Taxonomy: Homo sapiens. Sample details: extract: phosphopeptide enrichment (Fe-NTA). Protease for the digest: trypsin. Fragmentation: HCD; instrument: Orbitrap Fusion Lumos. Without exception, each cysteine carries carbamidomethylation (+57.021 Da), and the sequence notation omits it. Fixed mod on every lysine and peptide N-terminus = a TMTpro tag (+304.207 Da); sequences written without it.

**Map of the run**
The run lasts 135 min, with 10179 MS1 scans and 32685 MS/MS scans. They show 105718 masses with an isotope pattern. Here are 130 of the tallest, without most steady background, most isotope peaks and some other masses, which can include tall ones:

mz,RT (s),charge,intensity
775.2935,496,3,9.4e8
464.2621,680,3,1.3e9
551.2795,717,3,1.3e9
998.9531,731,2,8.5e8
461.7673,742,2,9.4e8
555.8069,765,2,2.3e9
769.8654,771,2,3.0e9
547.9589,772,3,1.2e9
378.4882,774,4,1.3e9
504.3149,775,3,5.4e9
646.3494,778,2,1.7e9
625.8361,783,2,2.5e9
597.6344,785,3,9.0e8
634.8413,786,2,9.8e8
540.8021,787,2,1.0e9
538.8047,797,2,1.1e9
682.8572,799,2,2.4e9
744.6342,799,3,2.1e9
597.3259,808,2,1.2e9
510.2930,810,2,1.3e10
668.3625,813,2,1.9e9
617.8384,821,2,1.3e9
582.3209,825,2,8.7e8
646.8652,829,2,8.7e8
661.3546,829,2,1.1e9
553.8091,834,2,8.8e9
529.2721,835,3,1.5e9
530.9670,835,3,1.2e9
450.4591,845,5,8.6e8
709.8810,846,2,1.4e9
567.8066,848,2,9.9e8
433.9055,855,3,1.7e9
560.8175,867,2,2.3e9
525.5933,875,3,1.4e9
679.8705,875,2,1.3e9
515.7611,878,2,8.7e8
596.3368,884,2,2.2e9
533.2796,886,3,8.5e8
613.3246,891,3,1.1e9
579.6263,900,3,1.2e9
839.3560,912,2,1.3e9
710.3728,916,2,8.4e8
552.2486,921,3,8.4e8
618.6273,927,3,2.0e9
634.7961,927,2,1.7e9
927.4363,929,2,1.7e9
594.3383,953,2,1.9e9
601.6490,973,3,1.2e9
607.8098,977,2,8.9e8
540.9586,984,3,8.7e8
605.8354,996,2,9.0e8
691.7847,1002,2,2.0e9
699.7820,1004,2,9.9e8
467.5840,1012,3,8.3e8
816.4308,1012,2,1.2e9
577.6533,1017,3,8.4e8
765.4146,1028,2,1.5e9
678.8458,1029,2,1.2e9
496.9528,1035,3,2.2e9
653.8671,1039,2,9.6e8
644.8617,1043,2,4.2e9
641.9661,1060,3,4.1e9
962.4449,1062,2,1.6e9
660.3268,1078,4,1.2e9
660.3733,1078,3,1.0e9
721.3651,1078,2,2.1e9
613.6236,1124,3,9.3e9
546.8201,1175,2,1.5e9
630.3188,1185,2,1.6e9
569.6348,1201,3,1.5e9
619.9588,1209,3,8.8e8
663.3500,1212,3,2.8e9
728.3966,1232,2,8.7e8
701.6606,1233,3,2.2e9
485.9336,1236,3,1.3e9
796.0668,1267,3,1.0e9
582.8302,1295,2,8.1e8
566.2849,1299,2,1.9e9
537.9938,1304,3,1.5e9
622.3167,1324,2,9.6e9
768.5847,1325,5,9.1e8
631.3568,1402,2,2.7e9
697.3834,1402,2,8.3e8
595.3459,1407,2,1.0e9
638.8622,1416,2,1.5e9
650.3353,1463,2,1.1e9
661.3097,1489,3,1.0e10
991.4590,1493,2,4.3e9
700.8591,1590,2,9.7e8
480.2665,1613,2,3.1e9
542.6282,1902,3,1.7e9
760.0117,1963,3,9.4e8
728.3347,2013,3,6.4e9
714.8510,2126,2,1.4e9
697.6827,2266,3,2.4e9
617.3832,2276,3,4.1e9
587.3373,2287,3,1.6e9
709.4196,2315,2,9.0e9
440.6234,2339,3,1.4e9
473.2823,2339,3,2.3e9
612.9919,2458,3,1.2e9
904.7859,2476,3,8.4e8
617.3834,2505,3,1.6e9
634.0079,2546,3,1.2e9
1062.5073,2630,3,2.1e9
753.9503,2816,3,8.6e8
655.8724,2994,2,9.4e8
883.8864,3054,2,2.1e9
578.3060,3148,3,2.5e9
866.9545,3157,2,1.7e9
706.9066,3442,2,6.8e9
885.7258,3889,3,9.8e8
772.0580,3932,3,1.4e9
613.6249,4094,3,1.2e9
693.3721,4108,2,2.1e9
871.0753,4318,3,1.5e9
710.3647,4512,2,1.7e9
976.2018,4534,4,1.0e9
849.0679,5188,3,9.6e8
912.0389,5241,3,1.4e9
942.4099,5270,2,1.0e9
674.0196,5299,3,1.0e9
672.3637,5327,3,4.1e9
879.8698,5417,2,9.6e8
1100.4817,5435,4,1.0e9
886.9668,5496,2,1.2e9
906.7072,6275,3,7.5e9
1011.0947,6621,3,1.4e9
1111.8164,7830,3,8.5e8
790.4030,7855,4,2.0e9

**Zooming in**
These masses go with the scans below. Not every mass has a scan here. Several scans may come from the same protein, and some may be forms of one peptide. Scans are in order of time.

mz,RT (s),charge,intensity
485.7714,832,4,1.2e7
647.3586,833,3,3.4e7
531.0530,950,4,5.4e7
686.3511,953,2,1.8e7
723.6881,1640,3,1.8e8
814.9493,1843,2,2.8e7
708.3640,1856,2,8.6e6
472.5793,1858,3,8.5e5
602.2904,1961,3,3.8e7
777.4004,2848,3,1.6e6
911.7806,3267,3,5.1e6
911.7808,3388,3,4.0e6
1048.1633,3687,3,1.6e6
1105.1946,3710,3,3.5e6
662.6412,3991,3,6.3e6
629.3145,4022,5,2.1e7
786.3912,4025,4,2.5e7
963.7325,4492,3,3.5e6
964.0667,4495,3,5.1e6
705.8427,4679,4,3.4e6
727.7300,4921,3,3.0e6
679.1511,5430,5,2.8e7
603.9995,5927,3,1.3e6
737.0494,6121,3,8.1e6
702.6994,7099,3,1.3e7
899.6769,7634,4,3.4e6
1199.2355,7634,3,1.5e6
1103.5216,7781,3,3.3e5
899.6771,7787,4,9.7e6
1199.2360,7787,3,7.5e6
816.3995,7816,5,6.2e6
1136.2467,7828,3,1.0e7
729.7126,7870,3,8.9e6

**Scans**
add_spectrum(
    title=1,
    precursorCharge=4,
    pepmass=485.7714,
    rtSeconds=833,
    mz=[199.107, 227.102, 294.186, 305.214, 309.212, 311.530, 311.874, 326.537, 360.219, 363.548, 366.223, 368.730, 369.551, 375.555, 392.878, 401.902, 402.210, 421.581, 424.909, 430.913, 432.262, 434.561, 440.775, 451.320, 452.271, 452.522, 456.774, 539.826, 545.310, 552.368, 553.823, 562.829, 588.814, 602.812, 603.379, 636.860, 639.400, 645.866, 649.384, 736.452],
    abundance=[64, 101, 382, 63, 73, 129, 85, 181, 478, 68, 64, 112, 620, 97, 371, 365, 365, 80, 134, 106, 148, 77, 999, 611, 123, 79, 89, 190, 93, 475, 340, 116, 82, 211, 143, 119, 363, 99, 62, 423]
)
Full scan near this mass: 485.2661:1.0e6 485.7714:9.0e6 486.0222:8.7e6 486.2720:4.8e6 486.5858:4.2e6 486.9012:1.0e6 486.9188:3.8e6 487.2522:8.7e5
Marked peaks: {"b5-H3PO4^2+": 440.775, "y1": 451.320, "y4-NH3^2+": 360.219, "y2": 552.368, "y4": 736.452, "b7^3+": 402.210, "y3": 639.400, "b7-H3PO4^2+": 553.823, "b7^2+": 602.812, "y4^2+": 368.730, "int(PE)": 227.102, "b9-H3PO4^2+": 645.866, "b8^3+": 434.561, "b2^2+": 309.212, "int(PE-CO)": 199.107, "cleaved tag": 305.214}
Putative IDs:
  RRPPS[+79.9663]PEPSTK: 99%
Source protein: Spectrin beta chain, non-erythrocytic 1 (SPTBN1, Q01082)

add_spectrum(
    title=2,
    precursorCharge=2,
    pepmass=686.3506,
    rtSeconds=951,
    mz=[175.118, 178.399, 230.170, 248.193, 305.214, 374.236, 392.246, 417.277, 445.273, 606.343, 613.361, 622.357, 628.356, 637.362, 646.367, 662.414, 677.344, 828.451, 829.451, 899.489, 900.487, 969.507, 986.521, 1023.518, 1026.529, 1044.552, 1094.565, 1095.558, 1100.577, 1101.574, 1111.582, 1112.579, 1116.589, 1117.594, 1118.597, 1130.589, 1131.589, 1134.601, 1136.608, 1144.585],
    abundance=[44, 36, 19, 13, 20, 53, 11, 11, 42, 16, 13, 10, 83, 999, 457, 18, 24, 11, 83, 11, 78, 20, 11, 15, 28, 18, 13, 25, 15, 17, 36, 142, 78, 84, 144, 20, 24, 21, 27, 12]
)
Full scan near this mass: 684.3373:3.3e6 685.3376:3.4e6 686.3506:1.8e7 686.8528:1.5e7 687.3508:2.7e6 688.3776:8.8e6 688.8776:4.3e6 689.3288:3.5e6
Marked peaks: {"precursor-H3PO4^2+": 637.362, "y8": 829.451, "y9": 900.487, "y1": 175.118, "b2-H3PO4": 445.273, "precursor-H2O^2+": 677.344, "cleaved tag": 305.214, "b4-H3PO4": 613.361, "b8-H3PO4": 986.521, "b7-H3PO4": 899.489, "b6-H3PO4": 828.451}
Putative IDs:
  S[+79.9663]APASQASLR: 99%
Source protein: Nuclear mitotic apparatus protein 1 (NUMA1, Q14980)

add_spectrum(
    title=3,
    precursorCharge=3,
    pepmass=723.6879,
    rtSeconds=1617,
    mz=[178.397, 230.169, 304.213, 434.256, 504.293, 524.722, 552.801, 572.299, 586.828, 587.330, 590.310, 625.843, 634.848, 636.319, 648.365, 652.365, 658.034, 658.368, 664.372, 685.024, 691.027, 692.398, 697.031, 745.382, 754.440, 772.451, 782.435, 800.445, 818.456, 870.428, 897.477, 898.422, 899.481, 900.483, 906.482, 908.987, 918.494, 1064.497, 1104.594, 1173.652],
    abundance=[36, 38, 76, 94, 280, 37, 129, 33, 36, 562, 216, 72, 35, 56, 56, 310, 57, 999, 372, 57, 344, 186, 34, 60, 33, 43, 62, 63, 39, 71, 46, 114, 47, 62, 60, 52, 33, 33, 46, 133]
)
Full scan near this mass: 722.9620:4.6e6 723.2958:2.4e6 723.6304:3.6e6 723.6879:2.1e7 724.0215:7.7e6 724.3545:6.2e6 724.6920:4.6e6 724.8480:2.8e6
Marked peaks: {"y8-H3PO4^2+": 587.330, "precursor-H3PO4^3+": 691.027, "y6^2+": 504.293, "b3-H3PO4": 590.310, "y10-H3PO4^2+": 692.398, "y8-H3PO4": 1173.652, "b5": 898.422, "b1": 434.256, "y2^2+": 304.213, "a5": 870.428, "b5-H3PO4": 800.445, "y8^2+": 636.319, "b7-H3PO4": 1064.497}
Putative IDs:
  ESS[+79.9663]PIPS[+79.9663]PTSDRK: 75%
  ES[+79.9663]SPIPS[+79.9663]PTSDRK: 15%
The doubt is over which residue is modified.
Source protein: Spectrin beta chain, non-erythrocytic 1 (SPTBN1, Q01082)

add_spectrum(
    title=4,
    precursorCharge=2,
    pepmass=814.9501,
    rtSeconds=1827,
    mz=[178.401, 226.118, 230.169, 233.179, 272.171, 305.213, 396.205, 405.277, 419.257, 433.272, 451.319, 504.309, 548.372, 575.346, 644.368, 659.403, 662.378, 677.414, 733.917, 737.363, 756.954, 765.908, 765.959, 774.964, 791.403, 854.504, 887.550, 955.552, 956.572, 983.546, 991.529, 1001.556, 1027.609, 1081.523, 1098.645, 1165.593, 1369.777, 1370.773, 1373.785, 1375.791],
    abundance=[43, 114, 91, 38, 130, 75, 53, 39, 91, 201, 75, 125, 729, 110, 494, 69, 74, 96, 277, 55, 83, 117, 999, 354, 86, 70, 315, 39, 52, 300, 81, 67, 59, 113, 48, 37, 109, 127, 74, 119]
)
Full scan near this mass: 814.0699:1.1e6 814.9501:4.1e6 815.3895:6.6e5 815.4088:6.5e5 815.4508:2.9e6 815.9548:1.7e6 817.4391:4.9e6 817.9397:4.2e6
Marked peaks: {"precursor-H3PO4^2+": 765.959, "y2": 548.372, "b4-H3PO4": 644.368, "y5": 887.550, "b7-H3PO4": 983.546, "b1": 433.272, "b2": 504.309, "b7": 1081.523, "b3": 575.346, "y3": 677.414, "y1": 451.319, "cleaved tag": 305.213, "b6-H3PO4": 854.504, "y3-H2O": 659.403, "y7-H3PO4": 1027.609, "y6-H3PO4": 956.572, "y8-H3PO4": 1098.645, "a1": 405.277}
Putative IDs:
  QAAS[+79.9663]PLEPK: 99%
Source protein: Nuclear mitotic apparatus protein 1 (NUMA1, Q14980)

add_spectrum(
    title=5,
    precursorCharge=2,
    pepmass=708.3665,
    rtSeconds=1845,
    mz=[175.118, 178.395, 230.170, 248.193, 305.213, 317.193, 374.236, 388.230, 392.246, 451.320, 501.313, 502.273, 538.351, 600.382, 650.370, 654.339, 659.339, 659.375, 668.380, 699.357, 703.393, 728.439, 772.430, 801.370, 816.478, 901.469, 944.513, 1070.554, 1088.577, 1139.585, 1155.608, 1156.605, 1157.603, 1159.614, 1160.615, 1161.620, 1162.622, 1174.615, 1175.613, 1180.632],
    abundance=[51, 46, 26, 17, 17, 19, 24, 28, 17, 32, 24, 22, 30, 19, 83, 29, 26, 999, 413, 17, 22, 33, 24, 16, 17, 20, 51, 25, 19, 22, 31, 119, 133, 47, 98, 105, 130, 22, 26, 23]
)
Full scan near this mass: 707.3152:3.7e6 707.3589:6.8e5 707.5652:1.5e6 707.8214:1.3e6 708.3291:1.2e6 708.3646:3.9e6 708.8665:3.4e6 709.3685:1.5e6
Marked peaks: {"precursor-H3PO4^2+": 659.375, "y9": 944.513, "y1": 175.118, "y7": 728.439, "y5": 502.273, "b4-H3PO4": 703.393, "y3": 317.193, "cleaved tag": 305.213, "precursor-H2O^2+": 699.357, "b5-H3PO4": 816.478, "b4": 801.370}
Putative IDs:
  S[+79.9663]SELLGQAAR: 85%
  SS[+79.9663]ELLGQAAR: 10%
The doubt is over which residue is modified.
Source protein: BLOC-1-related complex subunit 7 (BORCS7, Q96B45)

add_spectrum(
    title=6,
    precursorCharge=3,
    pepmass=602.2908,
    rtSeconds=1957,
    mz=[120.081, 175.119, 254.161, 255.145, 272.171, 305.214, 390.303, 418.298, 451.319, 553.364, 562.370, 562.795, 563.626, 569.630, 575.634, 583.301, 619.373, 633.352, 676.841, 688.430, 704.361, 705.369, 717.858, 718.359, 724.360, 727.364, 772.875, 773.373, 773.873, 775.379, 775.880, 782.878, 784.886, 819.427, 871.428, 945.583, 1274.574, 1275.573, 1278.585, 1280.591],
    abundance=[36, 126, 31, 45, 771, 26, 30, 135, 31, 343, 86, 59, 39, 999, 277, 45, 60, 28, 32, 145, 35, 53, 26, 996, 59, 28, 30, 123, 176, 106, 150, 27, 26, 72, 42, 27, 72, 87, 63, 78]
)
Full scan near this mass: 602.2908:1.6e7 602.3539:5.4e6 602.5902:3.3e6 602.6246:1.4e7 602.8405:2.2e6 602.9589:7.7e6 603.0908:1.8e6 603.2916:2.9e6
Marked peaks: {"precursor-H3PO4^3+": 569.630, "b10-H3PO4^2+": 718.359, "y2": 272.171, "y1": 175.119, "b7^2+": 562.795, "b4": 724.360, "y5-H3PO4": 583.301, "y2-NH3": 255.145, "b5": 871.428, "F immonium": 120.081, "b9^2+": 676.841, "y2-H2O": 254.161, "cleaved tag": 305.214}
Putative IDs:
  ATSCFPRPMT[+79.9663]PR: 99%
Source protein: Nuclear mitotic apparatus protein 1 (NUMA1, Q14980)

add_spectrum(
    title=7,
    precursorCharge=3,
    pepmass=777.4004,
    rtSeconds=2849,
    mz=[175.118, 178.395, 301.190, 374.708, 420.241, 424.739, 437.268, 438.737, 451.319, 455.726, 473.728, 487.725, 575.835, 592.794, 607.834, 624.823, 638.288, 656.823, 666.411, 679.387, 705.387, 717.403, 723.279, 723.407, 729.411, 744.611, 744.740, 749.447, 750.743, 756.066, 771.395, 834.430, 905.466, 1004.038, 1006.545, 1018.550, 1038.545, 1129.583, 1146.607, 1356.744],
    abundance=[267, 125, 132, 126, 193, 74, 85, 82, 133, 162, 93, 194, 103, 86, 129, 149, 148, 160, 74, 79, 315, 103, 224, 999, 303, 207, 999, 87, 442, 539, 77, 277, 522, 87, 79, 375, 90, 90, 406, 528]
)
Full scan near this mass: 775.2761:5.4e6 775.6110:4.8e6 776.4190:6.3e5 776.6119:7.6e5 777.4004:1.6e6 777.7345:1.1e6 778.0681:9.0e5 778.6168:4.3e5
Marked peaks: {"precursor-H3PO4^3+": 744.740, "precursor-CH4SO^3+": 756.066, "y13": 1356.744, "y9": 905.466, "y11": 1146.607, "y10": 1018.550, "y7": 705.387, "y8": 834.430, "y1": 175.118, "b5^2+": 487.725, "b8^2+": 656.823, "b3-H3PO4^2+": 301.190, "b8-H3PO4^2+": 607.834, "b4-H3PO4^2+": 374.708, "y11-NH3": 1129.583, "b7^2+": 592.794, "b5-H3PO4^2+": 438.737, "precursor-H2O^3+": 771.395}
Putative IDs:
  RAS[+79.9663]M[+15.9949]QPIQIAEGTGITTR: 99%
Source protein: Nuclear mitotic apparatus protein 1 (NUMA1, Q14980)

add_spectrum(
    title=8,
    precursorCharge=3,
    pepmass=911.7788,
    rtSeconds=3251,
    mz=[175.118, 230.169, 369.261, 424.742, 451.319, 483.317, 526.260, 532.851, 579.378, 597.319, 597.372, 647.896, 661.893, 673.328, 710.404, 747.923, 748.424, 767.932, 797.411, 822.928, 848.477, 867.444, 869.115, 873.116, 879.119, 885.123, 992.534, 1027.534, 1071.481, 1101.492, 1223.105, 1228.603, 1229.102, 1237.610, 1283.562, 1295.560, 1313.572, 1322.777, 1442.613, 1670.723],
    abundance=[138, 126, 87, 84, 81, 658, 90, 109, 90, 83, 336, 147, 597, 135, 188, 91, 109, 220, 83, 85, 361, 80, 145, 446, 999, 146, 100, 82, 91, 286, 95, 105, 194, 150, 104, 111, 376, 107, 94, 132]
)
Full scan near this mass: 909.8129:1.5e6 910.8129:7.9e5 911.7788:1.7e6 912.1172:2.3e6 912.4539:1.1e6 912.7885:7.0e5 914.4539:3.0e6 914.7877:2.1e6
Marked peaks: {"precursor-H3PO4^3+": 879.119, "b3^2+": 483.317, "b6^2+": 661.893, "y12-H3PO4": 1313.572, "b5^2+": 597.372, "y10-H3PO4": 1101.492, "b8^2+": 767.932, "y1": 175.118, "y5": 673.328, "y15-H3PO4": 1670.723, "b4^2+": 532.851, "b6": 1322.777, "y13-H3PO4": 1442.613, "y4": 526.260, "b1^2+": 369.261}
Putative IDs:
  KLDVEEPDSANSS[+79.9663]FYSTR: 45%
  KLDVEEPDSANS[+79.9663]SFYSTR: 30%
  KLDVEEPDS[+79.9663]ANSSFYSTR: 25%
The doubt is over which residue is modified.
Source protein: Nuclear mitotic apparatus protein 1 (NUMA1, Q14980)

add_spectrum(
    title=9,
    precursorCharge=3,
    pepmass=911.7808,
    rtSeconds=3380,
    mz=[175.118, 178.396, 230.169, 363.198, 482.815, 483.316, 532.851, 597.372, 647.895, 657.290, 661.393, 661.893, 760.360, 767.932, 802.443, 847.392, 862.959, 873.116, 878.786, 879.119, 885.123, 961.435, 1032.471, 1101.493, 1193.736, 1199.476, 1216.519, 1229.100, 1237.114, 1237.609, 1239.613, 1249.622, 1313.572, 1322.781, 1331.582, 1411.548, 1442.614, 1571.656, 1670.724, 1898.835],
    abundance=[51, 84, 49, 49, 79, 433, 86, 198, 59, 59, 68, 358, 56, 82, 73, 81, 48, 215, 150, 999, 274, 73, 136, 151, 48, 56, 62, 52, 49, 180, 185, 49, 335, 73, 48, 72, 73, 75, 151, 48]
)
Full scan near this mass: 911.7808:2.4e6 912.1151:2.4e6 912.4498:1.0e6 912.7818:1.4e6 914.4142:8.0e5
Marked peaks: {"precursor-H3PO4^3+": 879.119, "b3^2+": 483.316, "b6^2+": 661.893, "y12-H3PO4": 1313.572, "b5^2+": 597.372, "y10-H3PO4": 1101.493, "y15-H3PO4": 1670.724, "y9": 1032.471, "b4^2+": 532.851, "b8^2+": 767.932, "y7": 847.392, "y14-H3PO4": 1571.656, "b9-H3PO4^2+": 802.443, "y13-H3PO4": 1442.614, "y8": 961.435, "b6": 1322.781, "y12": 1411.548, "y11-H3PO4": 1216.519, "y12-H3PO4^2+": 657.290, "y10": 1199.476, "y6": 760.360, "y1": 175.118, "y3": 363.198, "b5": 1193.736, "y17-H3PO4": 1898.835}
Putative IDs:
  KLDVEEPDS[+79.9663]ANSSFYSTR: 99%
Source protein: Nuclear mitotic apparatus protein 1 (NUMA1, Q14980)

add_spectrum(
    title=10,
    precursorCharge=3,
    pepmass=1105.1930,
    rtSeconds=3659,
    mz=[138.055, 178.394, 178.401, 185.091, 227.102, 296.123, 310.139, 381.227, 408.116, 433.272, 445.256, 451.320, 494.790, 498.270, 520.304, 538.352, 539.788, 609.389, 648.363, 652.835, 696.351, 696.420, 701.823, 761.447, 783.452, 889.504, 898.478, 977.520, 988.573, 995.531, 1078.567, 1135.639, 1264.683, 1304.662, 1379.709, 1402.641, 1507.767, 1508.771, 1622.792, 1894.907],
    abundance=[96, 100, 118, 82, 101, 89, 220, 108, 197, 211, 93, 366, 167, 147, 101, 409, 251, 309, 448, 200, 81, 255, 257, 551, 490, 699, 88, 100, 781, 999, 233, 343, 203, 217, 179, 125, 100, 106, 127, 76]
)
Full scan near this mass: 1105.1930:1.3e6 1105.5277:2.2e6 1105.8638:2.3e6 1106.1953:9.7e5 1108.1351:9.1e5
Marked peaks: {"y7": 995.531, "b6": 988.573, "b5": 889.504, "b4": 761.447, "y5": 783.452, "b3": 648.363, "y2": 538.352, "y1": 451.320, "b7": 1135.639, "y3": 609.389, "y10^2+": 701.823, "y4": 696.420, "y8-H3PO4^2+": 539.788, "y8-H3PO4": 1078.567, "y10-H3PO4": 1304.662, "b1": 433.272, "b8": 1264.683, "y10-H3PO4^2+": 652.835, "int(PET[+79.9663])": 408.116, "b9": 1379.709, "y7^2+": 498.270, "b12": 1622.792, "y10": 1402.641, "b11 isotope": 1508.771, "b2": 520.304, "int(PE)": 227.102, "b11": 1507.767, "y7-H2O": 977.520, "y6": 898.478, "int(SP)": 185.091, "y11-H3PO4^2+": 696.351, "b15-NH3": 1894.907}
Putative IDs:
  QSQIQVFEDGADTTSPET[+79.9663]PDSSASK: 99%
Source protein: Dynactin subunit 1 (DCTN1, Q14203)

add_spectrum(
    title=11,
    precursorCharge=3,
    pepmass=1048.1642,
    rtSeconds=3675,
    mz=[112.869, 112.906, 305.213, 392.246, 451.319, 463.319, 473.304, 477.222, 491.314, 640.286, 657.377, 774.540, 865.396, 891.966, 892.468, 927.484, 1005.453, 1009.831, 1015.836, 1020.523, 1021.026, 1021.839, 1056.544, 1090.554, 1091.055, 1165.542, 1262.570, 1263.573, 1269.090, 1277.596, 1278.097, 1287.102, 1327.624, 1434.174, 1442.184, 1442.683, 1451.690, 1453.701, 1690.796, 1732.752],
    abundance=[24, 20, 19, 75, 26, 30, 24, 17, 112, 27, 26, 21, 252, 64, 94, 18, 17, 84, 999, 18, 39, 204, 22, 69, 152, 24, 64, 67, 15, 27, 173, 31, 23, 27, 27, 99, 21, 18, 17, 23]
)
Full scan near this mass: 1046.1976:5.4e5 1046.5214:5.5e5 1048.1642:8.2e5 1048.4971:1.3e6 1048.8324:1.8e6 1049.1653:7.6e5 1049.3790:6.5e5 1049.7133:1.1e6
Marked peaks: {"y9": 865.396, "b18-H3PO4^2+ isotope": 1091.055, "b2": 491.314, "b14^2+ isotope": 892.468, "b1": 392.246, "b18-H3PO4^2+": 1090.554, "y13-H3PO4 isotope": 1263.573, "b14^2+": 891.966, "y13-H3PO4": 1262.570, "b16^2+ isotope": 1021.026, "a2": 463.319, "y25-H3PO4^2+": 1277.596, "y6": 640.286, "b10^2+": 657.377, "b2-H2O": 473.304, "cleaved tag": 305.213, "b15^2+": 927.484, "b16^2+": 1020.523, "y5": 477.222, "y11-H3PO4": 1005.453}
Putative IDs:
  SVPQSGPTVRPQEDAWAS[+79.9663]PGAYGMGGR: 90%
Source protein: BAG family molecular chaperone regulator 4 (BAG4, O95429)

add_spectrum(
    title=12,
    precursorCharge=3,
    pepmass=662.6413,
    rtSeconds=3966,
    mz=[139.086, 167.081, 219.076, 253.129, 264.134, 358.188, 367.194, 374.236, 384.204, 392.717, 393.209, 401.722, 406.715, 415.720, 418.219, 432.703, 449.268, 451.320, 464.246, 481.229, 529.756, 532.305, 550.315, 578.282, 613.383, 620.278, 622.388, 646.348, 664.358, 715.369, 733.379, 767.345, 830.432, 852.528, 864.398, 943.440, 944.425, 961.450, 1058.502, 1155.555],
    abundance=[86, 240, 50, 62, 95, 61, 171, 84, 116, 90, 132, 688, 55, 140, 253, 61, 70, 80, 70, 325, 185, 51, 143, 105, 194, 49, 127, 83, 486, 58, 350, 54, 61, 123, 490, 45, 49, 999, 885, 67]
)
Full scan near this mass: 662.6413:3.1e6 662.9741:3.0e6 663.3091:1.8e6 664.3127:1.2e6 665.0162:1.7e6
Marked peaks: {"y8": 961.450, "y9": 1058.502, "y7": 864.398, "b4": 664.358, "b5-H3PO4": 733.379, "y8^2+": 481.229, "y3": 418.219, "y9^2+": 529.756, "b3": 550.315, "y10^2+": 578.282, "b4-H2O": 646.348, "b2": 449.268, "y10": 1155.555, "b6-H3PO4": 830.432, "y7^2+": 432.703, "y6": 767.345, "b3-H2O": 532.305, "y8-NH3": 944.425, "y5": 620.278, "y8-H2O": 943.440}
Putative IDs:
  SGTNS[+79.9663]PPPPFSDWGR: 99%
Source protein: F-box only protein 4 (FBXO4, Q9UKT5)

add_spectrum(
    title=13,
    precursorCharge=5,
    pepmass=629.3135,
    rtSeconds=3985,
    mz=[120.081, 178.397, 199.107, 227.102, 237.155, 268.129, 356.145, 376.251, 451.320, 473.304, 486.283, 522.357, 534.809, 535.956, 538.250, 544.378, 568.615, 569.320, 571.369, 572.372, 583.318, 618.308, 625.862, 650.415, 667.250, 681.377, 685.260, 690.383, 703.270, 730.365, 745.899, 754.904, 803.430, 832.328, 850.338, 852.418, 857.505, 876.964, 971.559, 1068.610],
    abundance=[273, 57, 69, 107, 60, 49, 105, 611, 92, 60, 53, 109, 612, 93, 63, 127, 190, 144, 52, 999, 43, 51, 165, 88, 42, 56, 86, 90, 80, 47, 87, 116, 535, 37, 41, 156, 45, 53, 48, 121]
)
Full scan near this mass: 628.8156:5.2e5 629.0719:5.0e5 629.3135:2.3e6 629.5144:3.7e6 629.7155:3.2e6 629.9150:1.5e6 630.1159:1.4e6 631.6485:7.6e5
Marked peaks: {"b3": 572.372, "y7^2+": 534.809, "b1": 376.251, "y12-H3PO4^2+": 803.430, "F immonium": 120.081, "y12^3+": 568.615, "y9-H3PO4^2+": 625.862, "y12^2+": 852.418, "y8-H3PO4^2+": 569.320, "a3": 544.378, "y7": 1068.610, "y11-H3PO4^2+": 754.904, "y2": 522.357, "int(PE)": 227.102, "int(PEE)": 356.145, "y1": 451.320, "y10-H3PO4^2+": 690.383, "y3": 650.415, "int(PE-CO)": 199.107, "b2": 473.304, "y13-H3PO4^2+": 876.964, "y6^2+": 486.283, "y8^2+": 618.308, "y6": 971.559, "y10-H2O^2+": 730.365, "b6": 857.505}
Putative IDs:
  APVPSTCSSTFPEELS[+79.9663]PPSHQAK: 99%
Source protein: Nuclear mitotic apparatus protein 1 (NUMA1, Q14980)

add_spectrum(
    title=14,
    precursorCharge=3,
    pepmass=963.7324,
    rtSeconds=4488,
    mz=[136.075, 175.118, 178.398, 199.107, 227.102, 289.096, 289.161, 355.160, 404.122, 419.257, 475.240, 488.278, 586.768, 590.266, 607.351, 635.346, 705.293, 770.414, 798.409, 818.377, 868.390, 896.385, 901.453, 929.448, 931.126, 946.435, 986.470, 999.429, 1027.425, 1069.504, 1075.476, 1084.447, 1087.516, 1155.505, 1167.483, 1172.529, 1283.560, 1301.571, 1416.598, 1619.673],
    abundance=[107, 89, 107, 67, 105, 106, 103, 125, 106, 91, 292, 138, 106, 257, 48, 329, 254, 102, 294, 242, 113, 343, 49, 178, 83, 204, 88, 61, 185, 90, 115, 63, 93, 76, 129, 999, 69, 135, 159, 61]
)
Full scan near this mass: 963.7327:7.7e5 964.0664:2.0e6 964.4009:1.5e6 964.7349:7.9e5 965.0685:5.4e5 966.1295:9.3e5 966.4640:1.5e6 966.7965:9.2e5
Marked peaks: {"y9": 1172.529, "b4": 896.385, "b3-H3PO4": 635.346, "b4-H3PO4": 798.409, "y3": 475.240, "y4": 590.266, "y5": 705.293, "y6": 818.377, "y7": 946.435, "b5": 1027.425, "b5-H3PO4": 929.448, "y11": 1416.598, "b2-H3PO4": 488.278, "y10": 1301.571, "b7-H2O": 1167.483, "int(PEQ)": 355.160, "y8": 1075.476, "a4": 868.390, "Y immonium": 136.075, "int(CQD)": 404.122, "int(CQ)": 289.096, "y9^2+": 586.768, "int(EP)": 227.102, "y2": 289.161, "b7-H3PO4": 1087.516, "b1": 419.257, "y1": 175.118, "b6-H3PO4": 986.470, "y9-NH3": 1155.505, "y10-H2O": 1283.560, "int(EP-CO)": 199.107, "b6": 1084.447, "a5": 999.429, "b11-H3PO4": 1619.673}
Putative IDs:
  NS[+79.9663]FYMGTCQDEPEQLDDWNR: 99%
Source protein: Nuclear mitotic apparatus protein 1 (NUMA1, Q14980)

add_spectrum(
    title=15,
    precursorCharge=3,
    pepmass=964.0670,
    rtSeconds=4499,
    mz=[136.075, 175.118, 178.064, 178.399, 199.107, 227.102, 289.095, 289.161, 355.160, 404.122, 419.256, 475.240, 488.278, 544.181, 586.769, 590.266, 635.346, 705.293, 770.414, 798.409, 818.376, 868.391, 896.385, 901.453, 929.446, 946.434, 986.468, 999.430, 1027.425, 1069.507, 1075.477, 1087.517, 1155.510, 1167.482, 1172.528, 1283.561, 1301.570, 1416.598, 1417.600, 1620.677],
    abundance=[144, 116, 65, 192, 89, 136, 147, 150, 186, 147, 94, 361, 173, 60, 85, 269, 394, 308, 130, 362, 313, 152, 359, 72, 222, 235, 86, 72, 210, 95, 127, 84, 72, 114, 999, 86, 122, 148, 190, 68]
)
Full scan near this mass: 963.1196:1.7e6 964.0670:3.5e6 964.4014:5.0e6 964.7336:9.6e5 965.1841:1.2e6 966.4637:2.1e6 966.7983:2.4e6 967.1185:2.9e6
Marked peaks: {"y9": 1172.528, "b3-H3PO4": 635.346, "b4-H3PO4": 798.409, "y3": 475.240, "b4": 896.385, "y6": 818.376, "y5": 705.293, "y4": 590.266, "y7": 946.434, "b5-H3PO4": 929.446, "b5": 1027.425, "y11 isotope": 1417.600, "int(PEQ)": 355.160, "b2-H3PO4": 488.278, "a4": 868.391, "y2": 289.161, "y11": 1416.598, "int(CQD)": 404.122, "int(CQ)": 289.095, "Y immonium": 136.075, "int(EP)": 227.102, "y8": 1075.477, "y10": 1301.570, "y1": 175.118, "b7-H2O": 1167.482, "b1": 419.256, "int(EP-CO)": 199.107, "y10-H2O": 1283.561, "b6-H3PO4": 986.468, "y9^2+": 586.769, "b7-H3PO4": 1087.517, "a5": 999.430, "y9-NH3": 1155.510}
Putative IDs:
  NS[+79.9663]FYMGTCQDEPEQLDDWNR as its M+1 isotope: 99%
Source protein: Nuclear mitotic apparatus protein 1 (NUMA1, Q14980)

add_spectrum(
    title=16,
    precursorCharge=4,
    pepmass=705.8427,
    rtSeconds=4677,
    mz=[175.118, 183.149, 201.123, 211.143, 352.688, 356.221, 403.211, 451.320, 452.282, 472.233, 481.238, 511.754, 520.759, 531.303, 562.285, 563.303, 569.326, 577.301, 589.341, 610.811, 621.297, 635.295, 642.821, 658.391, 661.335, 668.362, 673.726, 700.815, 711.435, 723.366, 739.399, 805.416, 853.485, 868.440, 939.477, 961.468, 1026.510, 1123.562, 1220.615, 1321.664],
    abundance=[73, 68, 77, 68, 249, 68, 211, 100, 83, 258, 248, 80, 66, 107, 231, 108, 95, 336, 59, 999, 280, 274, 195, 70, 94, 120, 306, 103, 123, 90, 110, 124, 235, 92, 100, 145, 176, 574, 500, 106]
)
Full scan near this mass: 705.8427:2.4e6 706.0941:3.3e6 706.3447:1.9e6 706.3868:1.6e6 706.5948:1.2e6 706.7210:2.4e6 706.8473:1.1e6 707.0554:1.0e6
Marked peaks: {"y11^2+": 610.811, "y10": 1123.562, "y11": 1220.615, "b8^2+": 635.295, "b3^2+": 352.688, "b6-H3PO4^2+": 481.238, "y10^2+": 562.285, "b4^2+": 403.211, "y9": 1026.510, "b6-H3PO4": 961.468, "b4": 805.416, "y5": 668.362, "y6": 739.399, "y4": 531.303, "y12": 1321.664, "b9^2+": 700.815, "y8": 939.477, "y12^2+": 661.335, "y7": 868.440, "b1": 452.282, "int(VT)": 201.123, "y1": 175.118, "int(PL-CO)": 183.149, "int(PL)": 211.143, "b2": 589.341}
Putative IDs:
  FHDTSS[+79.9663]PLMVTPPSAEAHWAVR: 85%
  FHDTS[+79.9663]SPLMVTPPSAEAHWAVR: 15%
The doubt is over which residue is modified.
Source protein: Epidermal growth factor receptor substrate 15-like 1 (EPS15L1, Q9UBC2)

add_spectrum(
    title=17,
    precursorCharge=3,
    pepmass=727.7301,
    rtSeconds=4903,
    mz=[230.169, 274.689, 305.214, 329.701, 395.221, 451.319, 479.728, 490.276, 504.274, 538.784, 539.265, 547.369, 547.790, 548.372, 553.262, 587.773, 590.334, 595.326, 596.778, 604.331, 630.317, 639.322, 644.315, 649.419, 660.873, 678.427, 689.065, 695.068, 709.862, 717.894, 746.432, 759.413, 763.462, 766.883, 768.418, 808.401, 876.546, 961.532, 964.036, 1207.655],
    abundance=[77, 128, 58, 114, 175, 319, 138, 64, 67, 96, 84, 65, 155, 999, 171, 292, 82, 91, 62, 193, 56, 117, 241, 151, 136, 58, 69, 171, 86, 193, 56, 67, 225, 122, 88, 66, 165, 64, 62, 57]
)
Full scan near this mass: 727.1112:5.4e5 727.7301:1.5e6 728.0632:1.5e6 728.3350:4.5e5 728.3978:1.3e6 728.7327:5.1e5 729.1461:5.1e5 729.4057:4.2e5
Marked peaks: {"y2": 548.372, "y1": 451.319, "b7-H2O^2+": 587.773, "b8-H2O^2+": 644.315, "y4": 763.462, "b10-H3PO4^2+": 717.894, "b8-H3PO4^2+": 604.331, "b4-H3PO4^2+": 395.221, "precursor-H3PO4^3+": 695.068, "b6^2+": 553.262, "y5": 876.546, "b7-H3PO4^2+": 547.790, "y3": 649.419, "b5^2+": 479.728, "b9-H3PO4^2+": 660.873, "y2^2+": 274.689, "b10^2+": 766.883, "b3-H3PO4^2+": 329.701, "b11-H3PO4^2+": 768.418, "b9^2+": 709.862, "b6-H3PO4^2+": 504.274, "b11-H2O^2+": 808.401, "b7^2+": 596.778, "cleaved tag": 305.214, "b8-H3PO4": 1207.655, "y4-NH3": 746.432}
Putative IDs:
  RQS[+79.9663]MAFSILNTPK: 99%
Source protein: Nuclear mitotic apparatus protein 1 (NUMA1, Q14980)

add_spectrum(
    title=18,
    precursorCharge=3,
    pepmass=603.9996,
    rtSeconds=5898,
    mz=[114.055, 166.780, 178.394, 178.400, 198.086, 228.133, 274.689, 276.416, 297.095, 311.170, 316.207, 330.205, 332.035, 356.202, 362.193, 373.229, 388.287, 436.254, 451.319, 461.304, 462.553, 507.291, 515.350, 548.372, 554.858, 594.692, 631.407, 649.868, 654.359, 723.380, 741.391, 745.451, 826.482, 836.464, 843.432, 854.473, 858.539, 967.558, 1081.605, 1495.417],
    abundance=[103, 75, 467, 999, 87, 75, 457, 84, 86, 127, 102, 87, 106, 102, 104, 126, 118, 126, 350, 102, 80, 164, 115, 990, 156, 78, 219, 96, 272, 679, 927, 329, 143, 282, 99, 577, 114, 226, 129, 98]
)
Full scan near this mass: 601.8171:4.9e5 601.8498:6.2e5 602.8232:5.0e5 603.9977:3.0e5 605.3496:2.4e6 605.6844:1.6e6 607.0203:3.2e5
Compared with scan 17, this peptide measures about 371.19 Da lighter. The peaks in common include that scan's y1, y2 and y2^2+.
Marked peaks: {"y2": 548.372, "b4": 741.391, "b4-H2O": 723.380, "b5": 854.473, "y2^2+": 274.689, "y1": 451.319, "y4-H3PO4": 745.451, "b5-H2O": 836.464, "b3": 654.359, "b6": 967.558, "y3-H3PO4": 631.407, "b2": 507.291, "a5": 826.482, "b7": 1081.605, "b1": 436.254, "y4-H3PO4^2+": 373.229, "y5-H3PO4": 858.539, "y3-H3PO4^2+": 316.207, "y4": 843.432, "int(LN)": 228.133}
Putative IDs:
  MAFSILNT[+79.9663]PK: 99%
Source protein: Nuclear mitotic apparatus protein 1 (NUMA1, Q14980)

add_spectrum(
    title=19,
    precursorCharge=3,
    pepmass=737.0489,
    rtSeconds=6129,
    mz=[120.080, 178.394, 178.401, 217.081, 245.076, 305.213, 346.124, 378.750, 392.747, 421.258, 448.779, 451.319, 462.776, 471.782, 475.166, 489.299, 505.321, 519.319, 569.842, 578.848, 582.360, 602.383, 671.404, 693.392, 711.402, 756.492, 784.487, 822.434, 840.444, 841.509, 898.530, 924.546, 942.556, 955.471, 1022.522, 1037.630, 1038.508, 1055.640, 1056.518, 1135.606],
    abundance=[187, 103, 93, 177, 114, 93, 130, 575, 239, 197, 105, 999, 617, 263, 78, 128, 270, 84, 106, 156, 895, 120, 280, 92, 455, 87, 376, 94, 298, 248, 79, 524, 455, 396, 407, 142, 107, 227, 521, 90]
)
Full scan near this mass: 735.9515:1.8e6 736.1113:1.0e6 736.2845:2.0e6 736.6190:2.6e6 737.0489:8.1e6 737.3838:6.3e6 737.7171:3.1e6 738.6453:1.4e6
Marked peaks: {"y1": 451.319, "y2": 582.360, "y6": 1056.518, "b7-H3PO4": 942.556, "y3": 711.402, "b7-H2O": 1022.522, "y5": 955.471, "b5-H3PO4": 784.487, "y4": 840.444, "b4-H3PO4": 671.404, "b6-H3PO4": 841.509, "b8-H3PO4": 1055.640, "int(TD)": 217.081, "int(TDE)": 346.124, "b2": 489.299, "b3": 602.383, "int(DE)": 245.076, "y6-H2O": 1038.508, "y4-H2O": 822.434, "cleaved tag": 305.213, "y3-H2O": 693.392, "b8-H2O": 1135.606, "int(TDEE)": 475.166}
Putative IDs:
  PSLS[+79.9663]LGTITDEEMK: 99%
Source protein: Nuclear mitotic apparatus protein 1 (NUMA1, Q14980)

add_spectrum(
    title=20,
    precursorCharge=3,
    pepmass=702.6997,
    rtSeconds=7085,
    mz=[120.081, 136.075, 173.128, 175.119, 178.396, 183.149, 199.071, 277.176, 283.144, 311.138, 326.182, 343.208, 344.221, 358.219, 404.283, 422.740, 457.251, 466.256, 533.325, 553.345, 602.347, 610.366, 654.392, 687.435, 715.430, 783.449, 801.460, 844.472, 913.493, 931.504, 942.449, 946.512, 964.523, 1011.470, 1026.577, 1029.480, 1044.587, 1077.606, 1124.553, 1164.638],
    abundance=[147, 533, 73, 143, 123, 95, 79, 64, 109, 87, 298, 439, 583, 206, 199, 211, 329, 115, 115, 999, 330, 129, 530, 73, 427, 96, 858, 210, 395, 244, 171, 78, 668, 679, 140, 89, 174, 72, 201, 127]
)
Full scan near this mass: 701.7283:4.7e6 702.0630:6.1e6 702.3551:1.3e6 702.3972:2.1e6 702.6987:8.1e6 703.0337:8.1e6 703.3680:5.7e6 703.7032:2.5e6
Marked peaks: {"y5": 553.345, "y7": 801.460, "b6-H2O": 1011.470, "y8": 964.523, "Y immonium": 136.075, "y6": 654.392, "y3": 343.208, "b4-H3PO4": 715.430, "b3-H3PO4": 602.347, "y3-NH3": 326.182, "b6-H3PO4": 931.504, "b5-H3PO4": 844.472, "b7-H2O": 1124.553, "b1": 404.283, "b7-H3PO4": 1044.587, "b5": 942.449, "F immonium": 120.081, "y1": 175.119, "y10": 1164.638, "b2": 533.325, "int(YF-CO)": 283.144, "y7-H2O": 783.449, "b6": 1029.480, "int(YF)": 311.138, "y8-H2O": 946.512, "y9": 1077.606, "y5^2+": 277.176}
Putative IDs:
  VES[+79.9663]LESLYFTPIPAR: 99%
Source protein: Nuclear mitotic apparatus protein 1 (NUMA1, Q14980)

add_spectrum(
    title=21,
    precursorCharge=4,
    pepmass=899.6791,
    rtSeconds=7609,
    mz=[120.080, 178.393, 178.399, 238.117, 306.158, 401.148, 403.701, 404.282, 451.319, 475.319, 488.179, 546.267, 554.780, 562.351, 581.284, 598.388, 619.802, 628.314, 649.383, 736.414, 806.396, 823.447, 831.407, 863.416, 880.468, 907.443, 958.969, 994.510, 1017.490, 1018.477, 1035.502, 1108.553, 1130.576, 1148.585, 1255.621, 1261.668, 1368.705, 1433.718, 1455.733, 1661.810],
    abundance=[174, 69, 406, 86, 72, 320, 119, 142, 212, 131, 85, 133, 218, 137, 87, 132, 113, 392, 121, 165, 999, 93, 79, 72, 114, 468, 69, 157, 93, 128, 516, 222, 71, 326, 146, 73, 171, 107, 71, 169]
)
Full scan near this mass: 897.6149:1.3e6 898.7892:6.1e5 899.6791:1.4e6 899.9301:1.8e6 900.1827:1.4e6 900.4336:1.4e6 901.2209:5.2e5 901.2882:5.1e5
Marked peaks: {"y6": 806.396, "y8": 1035.502, "y7": 907.443, "y9": 1148.585, "int(PMGD)": 401.148, "b9": 1108.553, "F immonium": 120.080, "b11": 1368.705, "y14": 1661.810, "b5": 736.414, "b8": 994.510, "b10": 1255.621, "b1": 404.282, "b3": 562.351, "b2": 475.319, "y8-NH3": 1018.477, "b4": 649.383, "y6^2+": 403.701, "b7": 880.468, "y12": 1433.718, "b6": 823.447, "y8-H2O": 1017.490, "y4": 581.284, "y14^2+": 831.407, "y10": 1261.668, "y2": 306.158, "b12": 1455.733, "y9-H2O": 1130.576, "y17^2+": 958.969}
Putative IDs:
  VASSSSGNNFLSGS[+79.9663]PASPMGDILQTPQFQMR: 85%
  VASSSSGNNFLSGSPAS[+79.9663]PMGDILQTPQFQMR: 10%
The doubt is over which residue is modified.
Source protein: Nuclear mitotic apparatus protein 1 (NUMA1, Q14980)

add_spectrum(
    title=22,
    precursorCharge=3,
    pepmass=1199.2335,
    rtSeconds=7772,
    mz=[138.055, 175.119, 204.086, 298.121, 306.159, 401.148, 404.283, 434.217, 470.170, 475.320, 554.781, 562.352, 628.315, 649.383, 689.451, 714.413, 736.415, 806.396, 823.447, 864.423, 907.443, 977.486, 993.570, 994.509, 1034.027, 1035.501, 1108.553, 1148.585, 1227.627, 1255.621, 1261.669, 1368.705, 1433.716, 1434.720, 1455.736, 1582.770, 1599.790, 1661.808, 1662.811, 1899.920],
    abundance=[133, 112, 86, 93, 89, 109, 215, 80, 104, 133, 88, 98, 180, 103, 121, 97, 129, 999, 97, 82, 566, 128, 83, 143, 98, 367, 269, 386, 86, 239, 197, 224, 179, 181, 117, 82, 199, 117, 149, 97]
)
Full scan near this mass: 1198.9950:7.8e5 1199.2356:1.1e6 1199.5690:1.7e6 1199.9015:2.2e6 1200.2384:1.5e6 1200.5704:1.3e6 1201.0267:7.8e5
Same neutral mass as scan 21, at another charge, but 3 min later. A modification may sit on another residue here, which would move the fragments between the two sites. Recurring here: that scan's y2, y6, y7, y8, y9, y10, y12 and y14.
Marked peaks: {"y6": 806.396, "y7": 907.443, "y9": 1148.585, "y8": 1035.501, "b9": 1108.553, "b10": 1255.621, "b11": 1368.705, "b1": 404.283, "b14": 1599.790, "y10": 1261.669, "y12 isotope": 1434.720, "y12": 1433.716, "y14 isotope": 1662.811, "b8": 994.509, "b2": 475.320, "b5": 736.415, "b8-NH3": 977.486, "b12": 1455.736, "y14": 1661.808, "y1": 175.119, "int(PMGD)": 401.148, "b4": 649.383, "b3": 562.352, "b6": 823.447, "y2": 306.159, "a10": 1227.627, "b14-NH3": 1582.770, "y3": 434.217}
Putative IDs:
  VASSSSGNNFLSGSPAS[+79.9663]PMGDILQTPQFQMR: 95%
  VASSSSGNNFLSGS[+79.9663]PASPMGDILQTPQFQMR: 5%
The doubt is over which residue is modified.
Source protein: Nuclear mitotic apparatus protein 1 (NUMA1, Q14980)

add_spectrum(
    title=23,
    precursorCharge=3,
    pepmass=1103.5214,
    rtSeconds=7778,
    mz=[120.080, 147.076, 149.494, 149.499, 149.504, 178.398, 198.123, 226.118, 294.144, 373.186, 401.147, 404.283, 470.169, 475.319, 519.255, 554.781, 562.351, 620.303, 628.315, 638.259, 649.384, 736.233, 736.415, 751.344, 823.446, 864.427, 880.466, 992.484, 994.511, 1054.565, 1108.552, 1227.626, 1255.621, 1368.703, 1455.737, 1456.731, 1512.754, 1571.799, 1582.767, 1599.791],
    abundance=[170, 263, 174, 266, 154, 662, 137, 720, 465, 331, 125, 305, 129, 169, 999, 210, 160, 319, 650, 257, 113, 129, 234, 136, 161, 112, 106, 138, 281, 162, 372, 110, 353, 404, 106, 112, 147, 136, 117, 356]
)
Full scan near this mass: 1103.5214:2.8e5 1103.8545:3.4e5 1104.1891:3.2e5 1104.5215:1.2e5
Against scan 22, the neutral mass is about 287.14 Da lighter. Shared peaks include scan 22's b5, b6, b8, b9, b10, b11, b12 and b14. Shifted by that mass: that scan's y3 to 147.076 (y1 here), y6 to 519.255 (y4 here), y7 to 620.303 (y5 here).
Marked peaks: {"y4": 519.255, "int(PQ)": 226.118, "y2": 294.144, "b11": 1368.703, "b9": 1108.552, "b14": 1599.791, "b10": 1255.621, "int(PQF)": 373.186, "y5": 620.303, "b1": 404.283, "b8": 994.511, "y1": 147.076, "b5": 736.415, "F immonium": 120.080, "b2": 475.319, "b6": 823.446, "b3": 562.351, "b13": 1512.754, "int(PQ-CO)": 198.123, "a14": 1571.799, "int(PMGD)": 401.147, "b14-NH3": 1582.767, "b4": 649.384, "b12 isotope": 1456.731, "a10": 1227.626, "b12": 1455.737, "b7": 880.466}
Putative IDs:
  VASSSSGNNFLSGSPAS[+79.9663]PMGDILQTPQFQ: 95%
Source protein: Nuclear mitotic apparatus protein 1 (NUMA1, Q14980)

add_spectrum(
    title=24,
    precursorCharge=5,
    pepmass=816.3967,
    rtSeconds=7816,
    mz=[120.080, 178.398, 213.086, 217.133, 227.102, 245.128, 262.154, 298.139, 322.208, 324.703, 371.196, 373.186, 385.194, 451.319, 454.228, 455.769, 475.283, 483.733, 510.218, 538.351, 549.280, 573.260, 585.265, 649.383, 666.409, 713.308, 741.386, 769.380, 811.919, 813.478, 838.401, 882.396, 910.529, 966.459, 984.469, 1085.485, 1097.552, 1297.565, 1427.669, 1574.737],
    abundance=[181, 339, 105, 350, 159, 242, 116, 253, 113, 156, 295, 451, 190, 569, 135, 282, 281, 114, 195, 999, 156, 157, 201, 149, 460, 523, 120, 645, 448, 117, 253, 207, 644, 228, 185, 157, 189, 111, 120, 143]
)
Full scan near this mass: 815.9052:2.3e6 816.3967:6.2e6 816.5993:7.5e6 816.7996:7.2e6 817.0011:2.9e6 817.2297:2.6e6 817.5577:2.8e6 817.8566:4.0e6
Marked peaks: {"y2": 538.351, "b4": 769.380, "y5": 910.529, "y1": 451.319, "y3": 666.409, "int(PFQ)": 373.186, "y13^2+": 811.919, "int(FP-CO)": 217.133, "y5^2+": 455.769, "b2-H3PO4": 475.283, "int(PEA)": 298.139, "b5-H2O": 838.401, "int(FP)": 245.128, "b6-H2O": 966.459, "int(PDPFQ)": 585.265, "int(PEAPD)": 510.218, "b7": 1097.552, "b6": 984.469, "F immonium": 120.080, "int(PE)": 227.102, "b2": 573.260, "y3-H2O^2+": 324.703, "y3-NH3": 649.383, "b12": 1574.737, "int(PLGAD)": 454.228, "a4": 741.386, "b11": 1427.669, "y4": 813.478, "int(PD)": 213.086}
Putative IDs:
  ST[+79.9663]PVSQLGSADFPEAPDPFQPLGADSGDPFQSK: 65%
  S[+79.9663]TPVSQLGSADFPEAPDPFQPLGADSGDPFQSK: 25%
The doubt is over which residue is modified.
Source protein: Epidermal growth factor receptor substrate 15-like 1 (EPS15L1, Q9UBC2)

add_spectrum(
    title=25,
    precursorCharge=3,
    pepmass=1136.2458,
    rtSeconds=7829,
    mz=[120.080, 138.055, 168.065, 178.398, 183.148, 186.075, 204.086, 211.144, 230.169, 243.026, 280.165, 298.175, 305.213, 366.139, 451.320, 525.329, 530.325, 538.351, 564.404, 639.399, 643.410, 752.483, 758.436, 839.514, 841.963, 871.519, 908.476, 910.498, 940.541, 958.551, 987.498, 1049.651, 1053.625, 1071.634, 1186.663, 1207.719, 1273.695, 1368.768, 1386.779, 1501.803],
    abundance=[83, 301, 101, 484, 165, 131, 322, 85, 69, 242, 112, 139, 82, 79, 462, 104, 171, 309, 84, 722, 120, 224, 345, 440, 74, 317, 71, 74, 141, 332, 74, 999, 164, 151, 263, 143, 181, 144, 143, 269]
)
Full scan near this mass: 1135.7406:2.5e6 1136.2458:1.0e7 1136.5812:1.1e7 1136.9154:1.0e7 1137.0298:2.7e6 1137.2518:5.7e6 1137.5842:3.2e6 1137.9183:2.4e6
Marked peaks: {"y7": 1049.651, "y3": 639.399, "y1": 451.320, "y5": 839.514, "b4": 758.436, "b6": 958.551, "b5": 871.519, "y2": 538.351, "b11": 1501.803, "b8": 1186.663, "y4": 752.483, "b9": 1273.695, "b2": 530.325, "int(PL-CO)": 183.148, "b7-H2O": 1053.625, "b7": 1071.634, "b10-H2O": 1368.768, "b10": 1386.779, "y9": 1207.719, "b6-H2O": 940.541, "int(PLS)": 298.175, "b3": 643.410, "int(PLS-H2O)": 280.165, "y7^2+": 525.329, "int(PL)": 211.144, "cleaved tag": 305.213}
Putative IDs:
  PQLDLSIDSLDLS[+79.9663]CEEGTPLSITSK: 95%
Source protein: Nuclear mitotic apparatus protein 1 (NUMA1, Q14980)

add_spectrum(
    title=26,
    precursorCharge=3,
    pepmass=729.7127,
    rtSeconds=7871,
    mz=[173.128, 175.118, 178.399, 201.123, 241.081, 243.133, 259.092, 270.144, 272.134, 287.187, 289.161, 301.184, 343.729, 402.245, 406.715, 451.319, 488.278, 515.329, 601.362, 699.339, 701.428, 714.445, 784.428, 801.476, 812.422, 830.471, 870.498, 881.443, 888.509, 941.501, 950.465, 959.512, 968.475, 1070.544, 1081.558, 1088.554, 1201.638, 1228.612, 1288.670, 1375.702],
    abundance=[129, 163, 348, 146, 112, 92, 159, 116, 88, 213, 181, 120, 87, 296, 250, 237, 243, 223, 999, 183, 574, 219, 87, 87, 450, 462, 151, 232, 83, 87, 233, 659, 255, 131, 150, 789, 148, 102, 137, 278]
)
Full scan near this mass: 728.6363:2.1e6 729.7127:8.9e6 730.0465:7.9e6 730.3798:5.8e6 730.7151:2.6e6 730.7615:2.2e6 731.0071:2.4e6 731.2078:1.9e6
Marked peaks: {"b3-H3PO4": 601.362, "y9": 1088.554, "y8": 959.512, "y6": 701.428, "y7": 830.471, "b4": 812.422, "y3": 402.245, "y12": 1375.702, "b6-H2O": 968.475, "b2-H3PO4": 488.278, "b5-H2O": 881.443, "y4": 515.329, "b4-H3PO4": 714.445, "b3": 699.339, "y2": 289.161, "y1": 175.118, "int(EE)": 259.092, "b7-H2O": 1081.558, "y10": 1201.638, "int(IS)": 201.123, "y11": 1288.670, "y9-H2O": 1070.544, "int(IS-CO)": 173.128, "int(EE-H2O)": 241.081, "b8": 1228.612, "int(LE)": 243.133, "y2-NH3": 272.134, "b5-H3PO4": 801.476, "y8-H2O": 941.501, "a4": 784.428, "b6-H3PO4": 888.509}
Putative IDs:
  NS[+79.9663]LISSLEEEVSILNR: 99%
Source protein: Nuclear mitotic apparatus protein 1 (NUMA1, Q14980)

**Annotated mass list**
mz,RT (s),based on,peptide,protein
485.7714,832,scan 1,RRPPS[+79.9663]PEPSTK,SPTBN1
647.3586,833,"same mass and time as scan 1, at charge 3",RRPPS[+79.9663]PEPSTK,SPTBN1
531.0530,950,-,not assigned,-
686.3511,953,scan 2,S[+79.9663]APASQASLR,NUMA1
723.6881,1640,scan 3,ESS[+79.9663]PIPS[+79.9663]PTSDRK (site uncertain),SPTBN1
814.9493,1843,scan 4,QAAS[+79.9663]PLEPK,NUMA1
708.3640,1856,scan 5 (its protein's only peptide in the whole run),S[+79.9663]SELLGQAAR (site uncertain),BORCS7 (rests on one peptide)
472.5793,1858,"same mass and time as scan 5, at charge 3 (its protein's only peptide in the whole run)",S[+79.9663]SELLGQAAR (site uncertain),BORCS7 (rests on one peptide)
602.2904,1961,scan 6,ATSCFPRPMT[+79.9663]PR,NUMA1
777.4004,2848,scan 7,RAS[+79.9663]M[+15.9949]QPIQIAEGTGITTR,NUMA1
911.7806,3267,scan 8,KLDVEEPDSANSS[+79.9663]FYSTR (site uncertain),NUMA1
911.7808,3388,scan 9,KLDVEEPDS[+79.9663]ANSSFYSTR,NUMA1
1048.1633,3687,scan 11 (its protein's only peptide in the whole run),SVPQSGPTVRPQEDAWAS[+79.9663]PGAYGMGGR,BAG4 (rests on one peptide)
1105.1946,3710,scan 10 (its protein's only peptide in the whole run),QSQIQVFEDGADTTSPET[+79.9663]PDSSASK,DCTN1 (rests on one peptide)
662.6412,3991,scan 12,SGTNS[+79.9663]PPPPFSDWGR,FBXO4
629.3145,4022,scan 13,APVPSTCSSTFPEELS[+79.9663]PPSHQAK,NUMA1
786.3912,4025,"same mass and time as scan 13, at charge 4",APVPSTCSSTFPEELS[+79.9663]PPSHQAK,NUMA1
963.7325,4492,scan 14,NS[+79.9663]FYMGTCQDEPEQLDDWNR,NUMA1
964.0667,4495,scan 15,NS[+79.9663]FYMGTCQDEPEQLDDWNR as its M+1 isotope,NUMA1
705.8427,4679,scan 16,FHDTSS[+79.9663]PLMVTPPSAEAHWAVR (site uncertain),EPS15L1
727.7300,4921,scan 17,RQS[+79.9663]MAFSILNTPK,NUMA1
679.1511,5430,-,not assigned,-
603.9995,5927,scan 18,MAFSILNT[+79.9663]PK,NUMA1
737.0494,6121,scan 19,PSLS[+79.9663]LGTITDEEMK,NUMA1
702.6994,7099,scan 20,VES[+79.9663]LESLYFTPIPAR,NUMA1
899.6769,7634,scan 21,VASSSSGNNFLSGS[+79.9663]PASPMGDILQTPQFQMR (site uncertain),NUMA1
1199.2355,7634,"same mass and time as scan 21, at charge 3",VASSSSGNNFLSGS[+79.9663]PASPMGDILQTPQFQMR (site uncertain),NUMA1
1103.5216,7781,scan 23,VASSSSGNNFLSGSPAS[+79.9663]PMGDILQTPQFQ,NUMA1
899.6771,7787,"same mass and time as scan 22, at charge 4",VASSSSGNNFLSGSPAS[+79.9663]PMGDILQTPQFQMR (site uncertain),NUMA1
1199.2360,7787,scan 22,VASSSSGNNFLSGSPAS[+79.9663]PMGDILQTPQFQMR (site uncertain),NUMA1
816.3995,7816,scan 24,ST[+79.9663]PVSQLGSADFPEAPDPFQPLGADSGDPFQSK (site uncertain),EPS15L1
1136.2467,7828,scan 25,PQLDLSIDSLDLS[+79.9663]CEEGTPLSITSK,NUMA1
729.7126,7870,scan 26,NS[+79.9663]LISSLEEEVSILNR,NUMA1

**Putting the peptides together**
- Scans 1 and 3: 2 peptides of Spectrin beta chain, non-erythrocytic 1 (SPTBN1, Q01082). These scans cover residues 2098-2108 and 2163-2175 of its 2364 residues.
- Scans 2, 4, 6, 7, 8, 9, 13, 14, 15, 17, 18, 19, 20, 21, 22, 23, 25 and 26: 15 peptides of Nuclear mitotic apparatus protein 1 (NUMA1, Q14980). These scans cover residues 154-176, 187-217, 268-276, 1224-1239, 1716-1740, 1767-1781, 1822-1849, 1900-1919, 1944-1957, 1967-1984, 2006-2017 and 2045-2057 of its 2115 residues.
- Scans 16 and 24: 2 peptides of Epidermal growth factor receptor substrate 15-like 1 (EPS15L1, Q9UBC2). These scans cover residues 103-124 and 796-828 of its 864 residues.